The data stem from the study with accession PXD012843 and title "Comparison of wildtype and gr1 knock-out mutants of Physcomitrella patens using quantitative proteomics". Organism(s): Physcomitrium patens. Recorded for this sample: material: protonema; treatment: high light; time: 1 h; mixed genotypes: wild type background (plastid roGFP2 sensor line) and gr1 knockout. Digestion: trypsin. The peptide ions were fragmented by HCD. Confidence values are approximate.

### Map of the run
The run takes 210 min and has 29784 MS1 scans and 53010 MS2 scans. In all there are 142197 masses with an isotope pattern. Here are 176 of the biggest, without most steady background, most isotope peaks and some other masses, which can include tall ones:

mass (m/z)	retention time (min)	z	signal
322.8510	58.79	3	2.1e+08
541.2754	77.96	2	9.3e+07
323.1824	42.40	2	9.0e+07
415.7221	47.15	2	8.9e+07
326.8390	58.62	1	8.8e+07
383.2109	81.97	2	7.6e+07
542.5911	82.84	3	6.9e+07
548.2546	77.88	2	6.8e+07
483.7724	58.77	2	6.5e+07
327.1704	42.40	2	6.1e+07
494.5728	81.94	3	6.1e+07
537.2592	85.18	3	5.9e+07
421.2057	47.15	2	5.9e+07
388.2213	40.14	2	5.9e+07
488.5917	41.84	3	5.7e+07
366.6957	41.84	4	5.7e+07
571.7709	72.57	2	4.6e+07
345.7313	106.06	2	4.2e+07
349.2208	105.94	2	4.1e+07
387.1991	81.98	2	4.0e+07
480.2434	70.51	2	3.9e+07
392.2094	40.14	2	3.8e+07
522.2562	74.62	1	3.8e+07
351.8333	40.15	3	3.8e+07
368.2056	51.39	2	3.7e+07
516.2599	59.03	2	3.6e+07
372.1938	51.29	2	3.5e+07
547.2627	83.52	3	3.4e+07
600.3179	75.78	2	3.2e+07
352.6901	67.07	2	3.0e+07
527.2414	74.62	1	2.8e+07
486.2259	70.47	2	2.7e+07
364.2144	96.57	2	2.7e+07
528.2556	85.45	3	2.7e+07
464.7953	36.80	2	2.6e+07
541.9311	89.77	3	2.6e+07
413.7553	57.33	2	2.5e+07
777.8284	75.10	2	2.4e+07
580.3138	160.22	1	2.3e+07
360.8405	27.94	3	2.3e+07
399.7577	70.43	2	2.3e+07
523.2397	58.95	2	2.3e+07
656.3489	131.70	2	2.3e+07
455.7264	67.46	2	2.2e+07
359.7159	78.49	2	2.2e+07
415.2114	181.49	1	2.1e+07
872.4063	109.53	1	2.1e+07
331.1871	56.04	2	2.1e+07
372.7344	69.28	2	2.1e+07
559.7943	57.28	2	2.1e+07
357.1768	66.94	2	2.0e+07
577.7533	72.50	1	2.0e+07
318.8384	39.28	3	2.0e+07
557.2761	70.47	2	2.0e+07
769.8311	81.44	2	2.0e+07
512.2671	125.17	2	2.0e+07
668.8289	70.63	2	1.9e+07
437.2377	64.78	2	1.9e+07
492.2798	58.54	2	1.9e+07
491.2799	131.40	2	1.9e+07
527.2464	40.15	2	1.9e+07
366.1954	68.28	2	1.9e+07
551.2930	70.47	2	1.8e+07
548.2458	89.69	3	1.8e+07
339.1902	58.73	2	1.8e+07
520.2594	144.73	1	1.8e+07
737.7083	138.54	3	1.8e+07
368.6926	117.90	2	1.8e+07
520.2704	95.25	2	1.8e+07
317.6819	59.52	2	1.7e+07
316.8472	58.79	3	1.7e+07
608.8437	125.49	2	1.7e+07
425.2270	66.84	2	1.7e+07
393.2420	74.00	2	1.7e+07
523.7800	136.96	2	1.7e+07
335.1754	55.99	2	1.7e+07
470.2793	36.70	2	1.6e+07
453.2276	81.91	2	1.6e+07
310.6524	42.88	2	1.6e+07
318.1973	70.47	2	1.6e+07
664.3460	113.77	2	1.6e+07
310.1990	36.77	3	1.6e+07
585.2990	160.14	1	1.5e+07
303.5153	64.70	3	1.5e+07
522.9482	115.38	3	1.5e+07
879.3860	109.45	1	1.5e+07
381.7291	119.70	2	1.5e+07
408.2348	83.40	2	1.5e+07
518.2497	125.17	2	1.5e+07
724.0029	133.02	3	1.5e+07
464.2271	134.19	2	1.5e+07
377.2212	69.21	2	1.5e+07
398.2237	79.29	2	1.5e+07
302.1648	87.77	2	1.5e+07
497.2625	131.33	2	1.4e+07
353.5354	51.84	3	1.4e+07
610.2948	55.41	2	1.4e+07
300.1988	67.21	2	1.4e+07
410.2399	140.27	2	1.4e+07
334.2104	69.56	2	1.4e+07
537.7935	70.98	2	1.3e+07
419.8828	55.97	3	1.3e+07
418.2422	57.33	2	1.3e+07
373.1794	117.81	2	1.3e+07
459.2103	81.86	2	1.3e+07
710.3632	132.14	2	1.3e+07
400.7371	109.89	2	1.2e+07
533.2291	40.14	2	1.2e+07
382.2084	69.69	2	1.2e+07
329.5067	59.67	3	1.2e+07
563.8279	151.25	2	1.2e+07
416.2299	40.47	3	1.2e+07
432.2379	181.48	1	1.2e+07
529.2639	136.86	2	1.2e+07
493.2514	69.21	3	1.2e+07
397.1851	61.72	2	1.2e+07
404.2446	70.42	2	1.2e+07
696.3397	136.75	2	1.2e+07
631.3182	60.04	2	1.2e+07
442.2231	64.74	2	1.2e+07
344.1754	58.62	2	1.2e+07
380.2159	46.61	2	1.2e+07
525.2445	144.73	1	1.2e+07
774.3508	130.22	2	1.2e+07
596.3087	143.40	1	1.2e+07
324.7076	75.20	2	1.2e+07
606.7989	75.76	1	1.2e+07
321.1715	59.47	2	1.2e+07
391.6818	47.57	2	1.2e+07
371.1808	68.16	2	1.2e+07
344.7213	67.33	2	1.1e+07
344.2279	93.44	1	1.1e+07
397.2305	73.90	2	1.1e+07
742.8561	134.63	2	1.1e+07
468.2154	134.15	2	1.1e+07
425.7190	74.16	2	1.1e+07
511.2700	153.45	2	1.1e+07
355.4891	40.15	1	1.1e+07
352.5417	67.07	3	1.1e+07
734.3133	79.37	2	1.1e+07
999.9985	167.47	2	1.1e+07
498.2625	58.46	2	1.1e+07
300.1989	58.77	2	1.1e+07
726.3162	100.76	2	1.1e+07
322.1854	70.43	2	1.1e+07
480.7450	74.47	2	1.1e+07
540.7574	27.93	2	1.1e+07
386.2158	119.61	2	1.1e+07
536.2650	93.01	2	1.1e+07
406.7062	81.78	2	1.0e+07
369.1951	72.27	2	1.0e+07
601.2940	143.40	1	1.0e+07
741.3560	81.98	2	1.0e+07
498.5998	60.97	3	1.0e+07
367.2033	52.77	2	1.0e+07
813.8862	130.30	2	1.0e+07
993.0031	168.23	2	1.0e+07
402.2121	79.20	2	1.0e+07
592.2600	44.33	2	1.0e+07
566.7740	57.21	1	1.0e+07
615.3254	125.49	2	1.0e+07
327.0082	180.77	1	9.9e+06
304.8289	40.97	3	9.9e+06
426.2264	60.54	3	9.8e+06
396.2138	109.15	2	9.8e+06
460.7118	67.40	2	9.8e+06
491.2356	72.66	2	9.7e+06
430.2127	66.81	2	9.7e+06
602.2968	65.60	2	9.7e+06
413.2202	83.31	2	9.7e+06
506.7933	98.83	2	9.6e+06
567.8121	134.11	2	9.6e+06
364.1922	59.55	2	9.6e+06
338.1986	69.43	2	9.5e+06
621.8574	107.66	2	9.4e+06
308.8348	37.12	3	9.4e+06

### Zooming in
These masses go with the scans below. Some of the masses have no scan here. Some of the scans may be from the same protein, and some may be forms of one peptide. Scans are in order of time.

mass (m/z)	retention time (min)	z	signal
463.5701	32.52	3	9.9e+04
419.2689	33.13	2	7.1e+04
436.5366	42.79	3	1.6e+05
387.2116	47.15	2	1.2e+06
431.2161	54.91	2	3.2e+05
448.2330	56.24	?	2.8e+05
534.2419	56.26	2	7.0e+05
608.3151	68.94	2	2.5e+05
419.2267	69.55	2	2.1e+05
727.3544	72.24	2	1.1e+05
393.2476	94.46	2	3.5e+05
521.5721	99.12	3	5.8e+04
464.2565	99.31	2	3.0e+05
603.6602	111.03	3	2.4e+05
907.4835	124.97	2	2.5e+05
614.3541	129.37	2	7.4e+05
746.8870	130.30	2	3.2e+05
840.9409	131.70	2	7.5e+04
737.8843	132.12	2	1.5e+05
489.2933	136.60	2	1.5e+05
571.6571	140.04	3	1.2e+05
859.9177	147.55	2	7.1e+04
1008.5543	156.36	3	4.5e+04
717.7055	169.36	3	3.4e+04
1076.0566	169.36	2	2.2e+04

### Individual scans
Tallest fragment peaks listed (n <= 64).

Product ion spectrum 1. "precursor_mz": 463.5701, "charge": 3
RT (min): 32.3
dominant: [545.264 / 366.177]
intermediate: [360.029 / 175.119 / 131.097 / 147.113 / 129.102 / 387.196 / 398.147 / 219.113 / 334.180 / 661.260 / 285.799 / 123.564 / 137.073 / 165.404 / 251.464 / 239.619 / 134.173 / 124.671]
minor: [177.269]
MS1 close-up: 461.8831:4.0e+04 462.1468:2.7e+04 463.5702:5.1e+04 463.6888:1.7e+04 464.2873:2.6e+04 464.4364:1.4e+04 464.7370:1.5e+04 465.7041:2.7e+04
Identified fragments: {"y1+": 175.12, "b6++": 366.18, "y3+": 387.20, "y5+": 545.26}
Suggested sequence: KRPSM[Oxidation]DISAPDR (prob. 90%)
From: Suppressor of forked domain-containing protein (LOC112276445, A0A2K1L9B4)

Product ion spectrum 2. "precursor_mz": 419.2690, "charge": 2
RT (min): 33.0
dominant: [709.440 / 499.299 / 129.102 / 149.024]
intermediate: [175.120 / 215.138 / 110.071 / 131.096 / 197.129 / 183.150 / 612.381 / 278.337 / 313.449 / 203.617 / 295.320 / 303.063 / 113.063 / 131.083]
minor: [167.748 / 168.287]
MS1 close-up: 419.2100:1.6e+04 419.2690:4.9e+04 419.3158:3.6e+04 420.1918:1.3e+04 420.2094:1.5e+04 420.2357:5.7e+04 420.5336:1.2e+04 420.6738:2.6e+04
Identified fragments: {"y1+": 175.12, "y4+": 499.30, "y5+": 612.38, "y6+": 709.44}
Suggested sequence: KPLPQVR (prob. 95%)
From: TPX2 C-terminal domain-containing protein (LOC112275491, A0A2K1IIJ8)

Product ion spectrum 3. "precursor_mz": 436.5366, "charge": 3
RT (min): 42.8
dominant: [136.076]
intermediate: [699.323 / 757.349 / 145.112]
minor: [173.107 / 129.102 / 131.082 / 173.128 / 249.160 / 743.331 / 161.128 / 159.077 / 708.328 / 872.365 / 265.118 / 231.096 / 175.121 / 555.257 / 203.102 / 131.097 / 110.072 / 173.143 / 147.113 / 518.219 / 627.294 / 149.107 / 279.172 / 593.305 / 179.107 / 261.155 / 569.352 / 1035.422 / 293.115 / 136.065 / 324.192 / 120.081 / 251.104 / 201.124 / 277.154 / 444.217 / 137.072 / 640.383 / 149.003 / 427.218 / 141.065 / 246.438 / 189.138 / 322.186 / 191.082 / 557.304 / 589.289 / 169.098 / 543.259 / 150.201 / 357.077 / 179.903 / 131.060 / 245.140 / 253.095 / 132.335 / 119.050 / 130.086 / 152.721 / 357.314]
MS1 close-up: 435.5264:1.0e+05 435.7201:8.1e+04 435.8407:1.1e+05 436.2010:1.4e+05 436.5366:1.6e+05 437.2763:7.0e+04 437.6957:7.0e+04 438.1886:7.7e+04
Identified fragments: {"imm(H)": 110.07, "y1-H2O+": 129.10, "y1-NH3+": 130.09, "a2+": 131.08, "imm(Y)": 136.08, "b2-H2O+": 141.07, "y1+": 147.11, "b2+": 159.08, "y9++": 518.22, "y5+": 543.26, "y7+": 743.33, "y8+": 872.37, "y9+": 1035.42}
Suggested sequence: ASLYEAEHDGSK with an M+1 precursor (prob. 85%)
From: TPX2 C-terminal domain-containing protein (LOC112275491, A0A2K1IIJ8)

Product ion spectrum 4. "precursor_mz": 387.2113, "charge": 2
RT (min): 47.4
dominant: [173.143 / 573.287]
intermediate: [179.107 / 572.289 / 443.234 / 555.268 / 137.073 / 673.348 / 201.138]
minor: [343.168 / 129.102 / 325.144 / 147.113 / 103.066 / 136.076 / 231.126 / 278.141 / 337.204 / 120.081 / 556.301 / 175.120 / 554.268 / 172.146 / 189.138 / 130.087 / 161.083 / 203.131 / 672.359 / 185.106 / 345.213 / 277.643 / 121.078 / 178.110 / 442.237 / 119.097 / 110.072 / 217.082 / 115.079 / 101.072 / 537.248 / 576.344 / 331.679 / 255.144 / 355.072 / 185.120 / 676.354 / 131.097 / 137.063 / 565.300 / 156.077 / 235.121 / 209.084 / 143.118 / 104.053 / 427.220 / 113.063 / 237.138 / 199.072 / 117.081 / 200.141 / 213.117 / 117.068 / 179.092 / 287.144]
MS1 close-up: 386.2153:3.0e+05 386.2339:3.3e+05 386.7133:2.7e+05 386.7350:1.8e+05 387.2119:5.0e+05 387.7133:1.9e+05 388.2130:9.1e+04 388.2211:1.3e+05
Identified fragments: nothing assigned
Suggested sequence: not identified

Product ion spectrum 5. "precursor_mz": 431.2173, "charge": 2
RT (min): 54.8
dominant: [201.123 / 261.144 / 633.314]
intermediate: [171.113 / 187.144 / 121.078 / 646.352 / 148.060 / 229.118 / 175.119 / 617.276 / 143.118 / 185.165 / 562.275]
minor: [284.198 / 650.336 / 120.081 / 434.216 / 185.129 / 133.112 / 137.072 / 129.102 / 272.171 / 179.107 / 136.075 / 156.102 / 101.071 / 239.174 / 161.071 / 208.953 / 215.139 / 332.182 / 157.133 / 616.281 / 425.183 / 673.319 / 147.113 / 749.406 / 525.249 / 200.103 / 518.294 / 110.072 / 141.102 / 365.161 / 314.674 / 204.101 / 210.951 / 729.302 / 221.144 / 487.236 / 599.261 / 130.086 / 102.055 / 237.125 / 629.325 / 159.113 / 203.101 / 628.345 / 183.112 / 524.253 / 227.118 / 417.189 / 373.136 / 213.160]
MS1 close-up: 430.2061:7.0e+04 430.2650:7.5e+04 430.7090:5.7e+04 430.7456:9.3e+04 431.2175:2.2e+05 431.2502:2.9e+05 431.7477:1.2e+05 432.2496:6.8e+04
Identified fragments: {"imm(Q)": 101.07, "y1+": 175.12, "a2+": 201.12, "b2+": 229.12, "y3-NH3+": 417.19, "y3+": 434.22, "y4+": 562.28, "y5-NH3+": 616.28, "y5+": 633.31}
Suggested sequence: DIAQC[Carbamidomethyl]VR (prob. 60%)
From: Adenosine kinase (ADK, O49923), if the peptide is right

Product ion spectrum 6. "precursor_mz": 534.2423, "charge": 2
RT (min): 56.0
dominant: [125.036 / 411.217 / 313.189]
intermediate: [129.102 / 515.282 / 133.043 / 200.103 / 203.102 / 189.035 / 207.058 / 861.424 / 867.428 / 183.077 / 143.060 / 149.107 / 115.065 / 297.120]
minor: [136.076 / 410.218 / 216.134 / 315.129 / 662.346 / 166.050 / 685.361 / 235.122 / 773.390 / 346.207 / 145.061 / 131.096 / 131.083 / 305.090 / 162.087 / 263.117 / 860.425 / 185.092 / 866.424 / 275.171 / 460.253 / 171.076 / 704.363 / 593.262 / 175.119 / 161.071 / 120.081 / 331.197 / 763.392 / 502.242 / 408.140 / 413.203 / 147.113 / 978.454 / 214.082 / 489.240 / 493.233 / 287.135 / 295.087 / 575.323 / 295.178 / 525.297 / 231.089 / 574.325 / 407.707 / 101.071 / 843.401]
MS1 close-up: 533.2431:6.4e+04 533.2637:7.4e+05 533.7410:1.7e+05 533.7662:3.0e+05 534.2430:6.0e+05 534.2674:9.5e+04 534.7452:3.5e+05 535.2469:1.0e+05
Identified fragments: {"imm(F)": 120.08, "imm(C(cam))": 133.04, "b2+": 145.06, "y2-H2O+": 185.09, "y2+": 203.10, "b3+": 305.09, "y3-H2O+": 313.19, "y3+": 331.20, "y5+": 515.28, "y6+": 662.35, "y7+": 763.39}
Suggested sequence: SGC[Carbamidomethyl]TFPSKPS (prob. 99%)
From: Adenosine kinase (ADK, O49923)

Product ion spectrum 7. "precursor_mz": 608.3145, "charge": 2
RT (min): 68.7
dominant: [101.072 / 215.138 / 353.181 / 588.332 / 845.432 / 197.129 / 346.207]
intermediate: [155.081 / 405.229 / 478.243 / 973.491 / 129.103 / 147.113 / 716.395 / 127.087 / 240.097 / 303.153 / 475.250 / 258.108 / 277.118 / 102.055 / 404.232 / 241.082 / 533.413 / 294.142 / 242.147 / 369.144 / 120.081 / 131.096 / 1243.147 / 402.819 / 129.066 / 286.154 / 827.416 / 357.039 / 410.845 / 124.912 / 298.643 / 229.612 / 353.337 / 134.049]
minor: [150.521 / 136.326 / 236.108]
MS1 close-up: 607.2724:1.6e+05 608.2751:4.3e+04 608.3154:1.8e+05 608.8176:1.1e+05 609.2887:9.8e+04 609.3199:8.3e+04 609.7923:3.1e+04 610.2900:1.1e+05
Identified fragments: {"imm(Q)": 101.07, "a1+": 102.06, "y1-H2O+": 129.10, "y1+": 147.11, "a2+": 215.14, "internal QE-H2O": 240.10, "internal LQ": 242.15, "internal QE": 258.11, "y5-NH3++": 286.15, "y3+": 346.21, "b3-H2O+": 353.18, "y4+": 475.25, "y8-H2O++": 478.24, "y5+": 588.33, "y6+": 716.40, "y7-H2O+": 827.42, "y7+": 845.43, "y8+": 973.49}
Suggested sequence: ELQEQLEAQK (prob. 99%)
From: TPX2 C-terminal domain-containing protein (LOC112275491, A0A2K1IIJ8)

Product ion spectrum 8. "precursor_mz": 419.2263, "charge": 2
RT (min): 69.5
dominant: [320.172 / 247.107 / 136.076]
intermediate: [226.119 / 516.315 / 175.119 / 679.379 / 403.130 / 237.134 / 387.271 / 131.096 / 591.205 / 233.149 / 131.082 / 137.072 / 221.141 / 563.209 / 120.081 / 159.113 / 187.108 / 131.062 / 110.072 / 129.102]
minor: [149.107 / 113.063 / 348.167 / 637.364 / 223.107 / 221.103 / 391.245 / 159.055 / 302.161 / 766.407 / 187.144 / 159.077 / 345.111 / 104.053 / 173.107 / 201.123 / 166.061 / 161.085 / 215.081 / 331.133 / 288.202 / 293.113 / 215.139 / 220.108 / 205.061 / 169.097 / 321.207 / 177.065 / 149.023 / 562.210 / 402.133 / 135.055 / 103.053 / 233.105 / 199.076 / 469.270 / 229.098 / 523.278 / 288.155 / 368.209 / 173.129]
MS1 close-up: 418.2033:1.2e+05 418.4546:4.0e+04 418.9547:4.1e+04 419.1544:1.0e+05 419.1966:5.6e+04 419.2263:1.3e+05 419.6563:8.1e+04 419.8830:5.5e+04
Identified fragments: {"a2+": 131.08, "imm(Y)": 136.08, "b2+": 159.08, "y1+": 175.12, "y2+": 288.20, "y3+": 387.27, "y4+": 516.32, "y5+": 679.38, "y6+": 766.41}
Suggested sequence: ASYEVLR (prob. 99%)
From: Suppressor of forked domain-containing protein (LOC112276445, A0A2K1L9B4)

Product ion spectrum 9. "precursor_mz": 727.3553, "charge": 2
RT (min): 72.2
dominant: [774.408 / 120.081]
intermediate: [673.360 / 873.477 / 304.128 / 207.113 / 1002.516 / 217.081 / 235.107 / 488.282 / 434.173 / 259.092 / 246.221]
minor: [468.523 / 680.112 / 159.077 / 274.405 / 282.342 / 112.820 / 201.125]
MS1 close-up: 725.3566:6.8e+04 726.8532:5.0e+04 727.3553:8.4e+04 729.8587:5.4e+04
Identified fragments: {"imm(F)": 120.08, "internal TG": 159.08, "internal VT": 201.13, "a2+": 207.11, "internal SE": 217.08, "b2+": 235.11, "internal EE": 259.09, "b3-H2O+": 304.13, "y4+": 488.28, "y6+": 673.36, "y7+": 774.41, "y8+": 873.48, "y9+": 1002.52}
Suggested sequence: FSSEEVTGQNQVK with an M+1 precursor (prob. 99%)
From: PUA domain-containing protein (LOC112277449, A9TEP4)

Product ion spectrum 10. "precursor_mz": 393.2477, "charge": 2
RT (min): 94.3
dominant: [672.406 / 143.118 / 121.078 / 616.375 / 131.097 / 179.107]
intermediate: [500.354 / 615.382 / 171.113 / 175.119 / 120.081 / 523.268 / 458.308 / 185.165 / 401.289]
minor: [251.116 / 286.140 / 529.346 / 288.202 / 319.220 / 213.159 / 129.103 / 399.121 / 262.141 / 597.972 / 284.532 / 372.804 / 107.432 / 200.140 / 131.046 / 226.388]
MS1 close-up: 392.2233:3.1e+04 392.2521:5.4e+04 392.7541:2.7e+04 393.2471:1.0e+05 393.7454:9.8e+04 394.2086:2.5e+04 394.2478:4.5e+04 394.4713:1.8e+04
Identified fragments: {"a2+": 143.12, "b2+": 171.11, "y1+": 175.12, "internal VI-CO": 185.17, "internal VI": 213.16, "b3+": 286.14, "y2+": 288.20, "y3+": 401.29, "y4+": 500.35, "y5+": 615.38, "y6+": 672.41}
Suggested sequence: LGDVILR (prob. 99%)
From: ABC transporter domain-containing protein (LOC112293872, A0A2K1J8K2)

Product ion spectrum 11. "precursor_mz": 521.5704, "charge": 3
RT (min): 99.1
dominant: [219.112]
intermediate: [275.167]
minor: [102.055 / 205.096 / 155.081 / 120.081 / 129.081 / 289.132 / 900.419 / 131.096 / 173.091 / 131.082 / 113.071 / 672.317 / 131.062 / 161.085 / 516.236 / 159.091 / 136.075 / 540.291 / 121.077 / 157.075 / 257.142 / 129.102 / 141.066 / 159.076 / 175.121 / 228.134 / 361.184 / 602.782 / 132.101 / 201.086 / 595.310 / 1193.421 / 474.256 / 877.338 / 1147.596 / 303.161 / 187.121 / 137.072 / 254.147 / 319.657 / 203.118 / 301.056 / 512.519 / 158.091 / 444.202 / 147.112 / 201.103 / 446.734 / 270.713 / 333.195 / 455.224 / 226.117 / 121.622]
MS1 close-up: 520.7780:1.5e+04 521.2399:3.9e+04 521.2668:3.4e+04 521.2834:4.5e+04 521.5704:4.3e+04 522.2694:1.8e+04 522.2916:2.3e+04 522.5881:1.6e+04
Identified fragments: {"imm(E)": 102.06, "y1-H2O+": 129.10, "a2+": 131.08, "b2-H2O+": 141.07, "y1+": 147.11, "b2+": 159.08, "y2-H2O+": 289.13, "y3+": 444.20, "y8++": 516.24, "y5+": 672.32, "y7+": 900.42}
Suggested sequence: GTEATAMDIVEHC[Carbamidomethyl]K with an M+1 precursor (prob. 85%)
From: Uncharacterized protein (LOC112277050, A0A7I4CL31)

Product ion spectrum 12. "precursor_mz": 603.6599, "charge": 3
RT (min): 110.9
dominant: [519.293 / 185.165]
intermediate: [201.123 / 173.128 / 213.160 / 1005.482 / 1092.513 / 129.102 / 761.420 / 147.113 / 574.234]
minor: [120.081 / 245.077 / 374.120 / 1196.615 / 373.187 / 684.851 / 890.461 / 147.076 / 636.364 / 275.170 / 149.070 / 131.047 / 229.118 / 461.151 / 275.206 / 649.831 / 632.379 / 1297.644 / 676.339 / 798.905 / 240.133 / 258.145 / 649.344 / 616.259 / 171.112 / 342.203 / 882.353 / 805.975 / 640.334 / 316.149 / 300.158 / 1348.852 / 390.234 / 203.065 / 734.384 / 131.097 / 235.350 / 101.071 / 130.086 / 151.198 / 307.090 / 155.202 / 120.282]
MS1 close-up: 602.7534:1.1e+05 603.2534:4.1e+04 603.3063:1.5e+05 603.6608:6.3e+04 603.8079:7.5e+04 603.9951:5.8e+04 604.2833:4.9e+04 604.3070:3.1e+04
Identified fragments: {"imm(F)": 120.08, "y1-H2O+": 129.10, "y1-NH3+": 130.09, "y1+": 147.11, "a2+": 185.17, "b2+": 213.16, "y2+": 275.21, "b3+": 342.20, "y3+": 390.23, "y5+": 636.36, "y12-H2O++": 640.33, "y12++": 649.34, "y13-NH3++": 676.34, "y13++": 684.85, "y14++": 734.38, "y15++": 798.91, "y11+": 1196.62, "y12+": 1297.64}
Suggested sequence: IVEVATGTTDSVFVDKK (prob. 99%)
From: Translocase of chloroplast (LOC112282996, A9SF57)
Another precursor seems to contribute: LSDEEIPFQK, 2+, precursor 603.31. Ions: b2+ 201.12, y2+ 275.17, b3+ 316.15, y4+ 519.29, b5+ 574.23, y5+ 632.38, y6+ 761.42, y7+ 890.46, y8+ 1005.48, y9+ 1092.51

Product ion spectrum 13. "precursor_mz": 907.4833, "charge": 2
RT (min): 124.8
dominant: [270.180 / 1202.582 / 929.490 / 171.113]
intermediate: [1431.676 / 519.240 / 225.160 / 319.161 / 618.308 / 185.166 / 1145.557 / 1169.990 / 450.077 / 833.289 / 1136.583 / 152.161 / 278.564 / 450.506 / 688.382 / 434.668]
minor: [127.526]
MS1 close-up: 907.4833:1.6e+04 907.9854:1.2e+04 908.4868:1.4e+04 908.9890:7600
Identified fragments: {"b2+": 171.11, "b3+": 270.18, "y3+": 319.16, "y5+": 519.24, "y6+": 618.31, "y9+": 929.49, "y11+": 1145.56, "y12+": 1202.58, "y14+": 1431.68}
Suggested sequence: VAVITQGTDPTIVAEDGK (prob. 99%)
From: Adenosine kinase (ADK, O49923)

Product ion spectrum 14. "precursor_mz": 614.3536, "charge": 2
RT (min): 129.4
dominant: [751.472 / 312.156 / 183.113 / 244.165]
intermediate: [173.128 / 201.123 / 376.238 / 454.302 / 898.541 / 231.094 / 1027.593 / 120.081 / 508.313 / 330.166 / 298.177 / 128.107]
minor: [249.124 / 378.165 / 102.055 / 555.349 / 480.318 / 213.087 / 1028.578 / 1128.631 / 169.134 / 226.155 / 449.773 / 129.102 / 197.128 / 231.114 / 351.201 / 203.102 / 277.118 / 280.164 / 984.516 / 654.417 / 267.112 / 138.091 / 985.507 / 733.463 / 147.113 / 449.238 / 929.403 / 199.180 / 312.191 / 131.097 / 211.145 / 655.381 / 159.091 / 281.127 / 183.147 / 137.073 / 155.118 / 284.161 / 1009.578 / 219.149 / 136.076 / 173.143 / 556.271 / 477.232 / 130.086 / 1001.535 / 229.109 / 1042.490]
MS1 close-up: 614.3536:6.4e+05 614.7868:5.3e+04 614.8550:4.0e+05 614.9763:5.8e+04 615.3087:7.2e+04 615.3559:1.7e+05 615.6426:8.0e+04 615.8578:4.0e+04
Identified fragments: {"imm(E)": 102.06, "imm(F)": 120.08, "y1-H2O+": 129.10, "y1-NH3+": 130.09, "y1+": 147.11, "internal PV-CO": 169.13, "a2+": 173.13, "b2-H2O+": 183.11, "internal PI-CO": 183.15, "internal PV": 197.13, "b2+": 201.12, "internal PI": 211.15, "y2-H2O+": 226.16, "y2+": 244.17, "internal EF-CO": 249.12, "internal EF": 277.12, "internal PVT-H2O": 280.16, "internal PVT": 298.18, "b3-H2O+": 312.16, "internal TPI": 312.19, "b3+": 330.17, "y7++": 376.24, "internal TEF": 378.17, "a4+": 449.24, "y8++": 449.77, "y4+": 454.30, "b4+": 477.23, "internal PVTPI": 508.31, "y5+": 555.35, "b5-H2O+": 556.27, "y6+": 654.42, "y7-H2O+": 733.46, "y7+": 751.47, "y8+": 898.54, "y9-H2O+": 1009.58, "y10+": 1128.63}
Suggested sequence: VTEFPVTPIPK (prob. 99%)
From: Adenosine kinase (ADK, O49923)

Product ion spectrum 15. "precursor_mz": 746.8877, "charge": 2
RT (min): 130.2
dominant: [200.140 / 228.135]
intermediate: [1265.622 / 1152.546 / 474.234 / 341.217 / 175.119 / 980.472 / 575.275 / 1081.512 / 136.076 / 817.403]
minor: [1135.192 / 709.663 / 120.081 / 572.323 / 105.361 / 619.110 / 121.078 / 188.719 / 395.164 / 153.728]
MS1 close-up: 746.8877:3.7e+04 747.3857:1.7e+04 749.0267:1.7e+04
Identified fragments: {"imm(Y)": 136.08, "y1+": 175.12, "a2+": 200.14, "b2+": 228.14, "b3+": 341.22, "y4+": 474.23, "y5+": 575.28, "y7+": 817.40, "y8+": 980.47, "y9+": 1081.51, "y10+": 1152.55, "y11+": 1265.62}
Suggested sequence: NIIATYELTPSDR (prob. 99%)
From: Uncharacterized protein (LOC112277050, A0A7I4CL31)

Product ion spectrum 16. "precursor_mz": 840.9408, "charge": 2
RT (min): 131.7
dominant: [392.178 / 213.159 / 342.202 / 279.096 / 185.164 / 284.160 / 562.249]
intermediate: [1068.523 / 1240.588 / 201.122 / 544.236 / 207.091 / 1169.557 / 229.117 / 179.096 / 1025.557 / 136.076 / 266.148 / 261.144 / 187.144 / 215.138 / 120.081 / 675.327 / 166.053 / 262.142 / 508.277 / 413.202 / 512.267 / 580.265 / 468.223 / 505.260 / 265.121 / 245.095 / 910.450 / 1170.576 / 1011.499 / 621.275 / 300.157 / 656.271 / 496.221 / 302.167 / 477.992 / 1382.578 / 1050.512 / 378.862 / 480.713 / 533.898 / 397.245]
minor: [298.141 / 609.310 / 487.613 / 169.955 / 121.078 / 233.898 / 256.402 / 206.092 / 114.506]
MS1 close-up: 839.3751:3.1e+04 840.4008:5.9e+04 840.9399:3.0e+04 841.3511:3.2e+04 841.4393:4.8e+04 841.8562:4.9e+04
Relative to scan 12, the neutral mass is about 128.09 Da lighter. Shared peaks include that scan's b2+ and b3+. Shifted by that mass: that scan's y3+ to 262.14 (y2+ here), y5+ to 508.28 (y4+ here), y11+ to 1068.52 (y10+ here), y12+ to 1169.56 (y11+ here).
Identified fragments: {"imm(F)": 120.08, "a2+": 185.16, "b2+": 213.16, "y2+": 262.14, "internal EVA": 300.16, "b3+": 342.20, "y4+": 508.28, "y8+": 910.45, "y9+": 1011.50, "y10-H2O+": 1050.51, "y10+": 1068.52, "y11+": 1169.56}
Suggested sequence: IVEVATGTTDSVFVDK (prob. 99%)
From: Translocase of chloroplast (LOC112282996, A9SF57)

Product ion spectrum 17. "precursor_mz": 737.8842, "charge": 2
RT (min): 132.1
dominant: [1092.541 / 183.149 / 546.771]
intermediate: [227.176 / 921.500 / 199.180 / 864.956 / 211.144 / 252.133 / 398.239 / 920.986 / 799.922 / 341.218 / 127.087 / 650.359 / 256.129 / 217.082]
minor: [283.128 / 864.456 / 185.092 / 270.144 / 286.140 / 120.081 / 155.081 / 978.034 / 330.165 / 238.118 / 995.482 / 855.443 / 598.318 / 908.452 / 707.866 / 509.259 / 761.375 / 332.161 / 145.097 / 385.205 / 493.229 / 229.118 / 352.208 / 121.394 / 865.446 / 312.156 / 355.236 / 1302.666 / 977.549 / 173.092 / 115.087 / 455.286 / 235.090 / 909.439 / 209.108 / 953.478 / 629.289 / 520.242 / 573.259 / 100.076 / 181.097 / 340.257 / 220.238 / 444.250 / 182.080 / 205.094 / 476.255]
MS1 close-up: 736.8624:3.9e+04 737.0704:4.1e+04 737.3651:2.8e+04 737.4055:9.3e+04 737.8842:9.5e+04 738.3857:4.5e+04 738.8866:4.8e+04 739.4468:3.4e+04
Identified fragments: {"imm(F)": 120.08, "a2+": 145.10, "b2-H2O+": 155.08, "b2+": 173.09, "b3-H2O+": 252.13, "b3+": 270.14, "internal PSF": 332.16, "y3+": 341.22, "y4+": 398.24, "y10++": 546.77, "y6+": 598.32, "y7+": 761.38, "y8+": 908.45, "y9+": 995.48, "y10+": 1092.54, "y12+": 1302.67}
Suggested sequence: ATPLPSFYAEGPPK (prob. 99%)
From: TPX2 C-terminal domain-containing protein (LOC112275491, A0A2K1IIJ8)

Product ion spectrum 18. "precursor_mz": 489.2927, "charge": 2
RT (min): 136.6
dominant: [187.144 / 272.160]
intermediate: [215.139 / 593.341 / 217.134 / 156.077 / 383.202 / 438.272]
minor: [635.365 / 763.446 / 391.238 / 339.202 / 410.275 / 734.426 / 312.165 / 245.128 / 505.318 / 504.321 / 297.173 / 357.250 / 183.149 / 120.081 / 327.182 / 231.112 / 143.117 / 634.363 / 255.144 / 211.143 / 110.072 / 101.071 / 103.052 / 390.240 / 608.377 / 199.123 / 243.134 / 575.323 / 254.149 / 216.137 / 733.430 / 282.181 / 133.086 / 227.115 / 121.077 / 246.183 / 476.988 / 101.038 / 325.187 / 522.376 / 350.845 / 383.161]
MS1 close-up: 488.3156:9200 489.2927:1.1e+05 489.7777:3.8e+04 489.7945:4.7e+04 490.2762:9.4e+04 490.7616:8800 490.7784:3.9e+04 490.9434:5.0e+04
Identified fragments: {"imm(H)": 110.07, "y1+": 156.08, "internal LP-CO": 183.15, "a2+": 187.14, "internal LP": 211.14, "b2+": 215.14, "b3-H2O+": 254.15, "y2+": 255.14, "b3+": 272.16, "internal PIA": 282.18, "y6++": 297.17, "y3+": 312.17, "internal PIAG": 339.20, "y4+": 383.20, "internal PIAGV": 438.27, "y6+": 593.34, "y8+": 763.45}
Suggested sequence: TLGLPIAGVH (prob. 99%)
From: Uncharacterized protein (LOC112277050, A0A7I4CL31)

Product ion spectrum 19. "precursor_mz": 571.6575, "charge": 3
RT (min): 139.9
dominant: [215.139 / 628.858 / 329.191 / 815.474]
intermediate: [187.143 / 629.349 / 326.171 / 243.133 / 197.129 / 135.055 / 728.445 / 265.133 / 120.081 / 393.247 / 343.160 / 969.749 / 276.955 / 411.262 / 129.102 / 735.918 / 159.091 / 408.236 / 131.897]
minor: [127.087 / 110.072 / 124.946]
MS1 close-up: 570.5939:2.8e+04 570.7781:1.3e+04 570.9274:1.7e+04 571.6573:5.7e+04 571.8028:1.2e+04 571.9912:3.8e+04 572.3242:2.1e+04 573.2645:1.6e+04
Identified fragments: {"a2+": 215.14, "b2+": 243.13, "b3-H2O+": 326.17, "y3+": 329.19, "internal LDN": 343.16, "y8++": 408.24, "y12++": 628.86, "y7+": 728.45, "y14++": 735.92, "y8+": 815.47}
Suggested sequence: ELTILDNVSGTLKPGR (prob. 90%)
From: ABC transporter domain-containing protein (LOC112293872, A0A2K1J8K2)

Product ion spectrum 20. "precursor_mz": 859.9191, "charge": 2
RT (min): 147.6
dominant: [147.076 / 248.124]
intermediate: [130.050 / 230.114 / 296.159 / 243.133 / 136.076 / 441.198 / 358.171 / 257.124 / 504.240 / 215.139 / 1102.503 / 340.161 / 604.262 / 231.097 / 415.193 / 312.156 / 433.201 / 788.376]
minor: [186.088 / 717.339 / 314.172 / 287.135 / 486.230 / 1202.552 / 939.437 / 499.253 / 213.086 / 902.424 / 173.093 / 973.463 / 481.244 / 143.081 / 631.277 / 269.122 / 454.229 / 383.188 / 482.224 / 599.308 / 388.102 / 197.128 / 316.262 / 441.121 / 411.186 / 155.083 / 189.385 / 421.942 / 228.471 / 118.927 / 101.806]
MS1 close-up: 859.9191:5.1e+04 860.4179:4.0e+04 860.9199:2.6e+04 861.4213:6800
Identified fragments: {"y1-NH3+": 130.05, "imm(Y)": 136.08, "internal AA": 143.08, "y1+": 147.08, "internal AT-H2O": 155.08, "internal AT": 173.09, "internal AN": 186.09, "internal PD": 213.09, "a2+": 215.14, "y2-H2O+": 230.11, "y2-NH3+": 231.10, "b2+": 243.13, "y2+": 248.12, "internal AAN": 257.12, "internal GGAT": 287.14, "b3-H2O+": 296.16, "internal PDV": 312.16, "b3+": 314.17, "y4-H2O+": 358.17, "y5-H2O+": 415.19, "y5+": 433.20, "internal PDVE": 441.20, "b5-H2O+": 481.24, "b5-NH3+": 482.22, "y6-H2O+": 486.23, "b5+": 499.25, "y6+": 504.24, "y7-H2O+": 599.31, "internal PDVEY": 604.26, "b9+": 939.44, "b10+": 1102.50}
Suggested sequence: ELAANPDVEYIAGGATQ (prob. 99%)
From: Adenosine kinase (ADK, O49923)

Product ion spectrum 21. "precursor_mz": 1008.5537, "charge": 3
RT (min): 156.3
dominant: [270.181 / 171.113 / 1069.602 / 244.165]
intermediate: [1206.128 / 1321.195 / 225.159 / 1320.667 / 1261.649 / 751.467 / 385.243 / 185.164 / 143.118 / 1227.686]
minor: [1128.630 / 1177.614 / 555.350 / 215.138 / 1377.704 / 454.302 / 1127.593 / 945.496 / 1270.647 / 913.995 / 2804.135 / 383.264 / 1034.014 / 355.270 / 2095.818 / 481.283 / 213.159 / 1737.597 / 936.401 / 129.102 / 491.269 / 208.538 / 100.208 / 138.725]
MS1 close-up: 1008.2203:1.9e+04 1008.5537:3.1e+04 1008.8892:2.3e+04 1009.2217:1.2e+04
Identified fragments: {"y1-H2O+": 129.10, "a2+": 143.12, "b2+": 171.11, "internal VI-CO": 185.16, "internal VI": 213.16, "internal IT": 215.14, "y2+": 244.17, "b3+": 270.18, "a4+": 355.27, "b4+": 383.26, "internal AVIT": 385.24, "y4+": 454.30, "y5+": 555.35, "y7+": 751.47, "y17++": 914.00, "y20++": 1069.60, "b22-H2O++": 1127.59, "y10+": 1128.63, "y22++": 1177.61, "y23++": 1206.13, "y11+": 1227.69, "y24-NH3++": 1261.65, "y25++": 1320.67}
Suggested sequence: VAVITQGTDPTIVAEDGKVTEFPVTPIPK with an M+1 precursor (prob. 85%)
From: Adenosine kinase (ADK, O49923)

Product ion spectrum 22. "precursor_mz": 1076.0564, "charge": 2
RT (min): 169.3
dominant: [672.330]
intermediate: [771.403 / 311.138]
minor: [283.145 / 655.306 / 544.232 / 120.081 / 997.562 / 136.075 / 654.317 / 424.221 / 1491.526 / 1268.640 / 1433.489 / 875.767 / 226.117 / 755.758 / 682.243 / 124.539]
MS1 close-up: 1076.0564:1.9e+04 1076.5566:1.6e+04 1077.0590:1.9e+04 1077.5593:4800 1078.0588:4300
Identified fragments: {"imm(F)": 120.08, "imm(Y)": 136.08, "internal PGA": 226.12, "a2+": 283.15, "b2+": 311.14, "b3+": 424.22, "y7-H2O+": 654.32, "y7-NH3+": 655.31, "y7+": 672.33, "y8+": 771.40, "y10+": 997.56}
Suggested sequence: FYLEDANSTLLLVPGAEGNK (prob. 90%)
From: Uncharacterized protein (LOC112277050, A0A7I4CL31)

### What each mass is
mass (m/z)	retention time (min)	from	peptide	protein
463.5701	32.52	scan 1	KRPSM[Oxidation]DISAPDR	Suppressor of forked domain-containing protein (A0A2K1L9B4)
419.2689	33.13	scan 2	KPLPQVR	TPX2 C-terminal domain-containing protein (A0A2K1IIJ8)
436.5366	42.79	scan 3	ASLYEAEHDGSK with an M+1 precursor	TPX2 C-terminal domain-containing protein (A0A2K1IIJ8)
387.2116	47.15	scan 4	not assigned	-
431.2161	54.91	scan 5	DIAQC[Carbamidomethyl]VR (uncertain)	ADK, if the peptide is right
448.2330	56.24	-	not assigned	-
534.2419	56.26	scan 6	SGC[Carbamidomethyl]TFPSKPS	ADK
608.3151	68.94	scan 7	ELQEQLEAQK	TPX2 C-terminal domain-containing protein (A0A2K1IIJ8)
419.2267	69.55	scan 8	ASYEVLR	Suppressor of forked domain-containing protein (A0A2K1L9B4)
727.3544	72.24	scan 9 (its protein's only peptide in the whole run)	FSSEEVTGQNQVK with an M+1 precursor	PUA domain-containing protein (A9TEP4) (rests on one peptide)
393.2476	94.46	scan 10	LGDVILR	ABC transporter domain-containing protein (A0A2K1J8K2)
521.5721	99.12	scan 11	GTEATAMDIVEHC[Carbamidomethyl]K with an M+1 precursor	Uncharacterized protein (A0A7I4CL31)
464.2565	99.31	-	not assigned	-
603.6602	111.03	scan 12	IVEVATGTTDSVFVDKK	Translocase of chloroplast (A9SF57)
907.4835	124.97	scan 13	VAVITQGTDPTIVAEDGK	ADK
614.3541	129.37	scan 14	VTEFPVTPIPK	ADK
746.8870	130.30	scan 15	NIIATYELTPSDR	Uncharacterized protein (A0A7I4CL31)
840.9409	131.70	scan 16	IVEVATGTTDSVFVDK	Translocase of chloroplast (A9SF57)
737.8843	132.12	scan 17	ATPLPSFYAEGPPK	TPX2 C-terminal domain-containing protein (A0A2K1IIJ8)
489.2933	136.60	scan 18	TLGLPIAGVH	Uncharacterized protein (A0A7I4CL31)
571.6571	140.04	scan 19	ELTILDNVSGTLKPGR	ABC transporter domain-containing protein (A0A2K1J8K2)
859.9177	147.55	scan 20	ELAANPDVEYIAGGATQ	ADK
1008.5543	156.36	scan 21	VAVITQGTDPTIVAEDGKVTEFPVTPIPK with an M+1 precursor	ADK
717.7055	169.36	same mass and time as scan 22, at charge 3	FYLEDANSTLLLVPGAEGNK	Uncharacterized protein (A0A7I4CL31)
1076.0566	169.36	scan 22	FYLEDANSTLLLVPGAEGNK	Uncharacterized protein (A0A7I4CL31)

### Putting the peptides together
- Scans 1 and 8: 2 peptides of Suppressor of forked domain-containing protein (LOC112276445, A0A2K1L9B4). These scans cover residues 434-440 and 612-623 of its 773 residues.
- Scans 2, 3, 7 and 17: 4 peptides of TPX2 C-terminal domain-containing protein (LOC112275491, A0A2K1IIJ8). These scans cover residues 30-39, 119-125, 235-248 and 270-281 of its 345 residues.
- Scans 6, 13, 14, 20 and 21: 5 peptides of Adenosine kinase (ADK, O49923). These scans cover residues 49-65, 257-285 and 330-339 of its 343 residues. Scan 5 may belong here too.
- Scans 10 and 19: 2 peptides of ABC transporter domain-containing protein (LOC112293872, A0A2K1J8K2). These scans cover residues 203-218 and 772-778 of its 1515 residues.
- Scans 11, 15, 18 and 22: 4 peptides of Uncharacterized protein (LOC112277050, A0A7I4CL31). These scans cover residues 139-158, 166-175, 242-254 and 511-524 of its 564 residues.
- Scans 12 and 16: 2 peptides of Translocase of chloroplast (LOC112282996, A9SF57). These scans cover residues 235-251 of its 350 residues.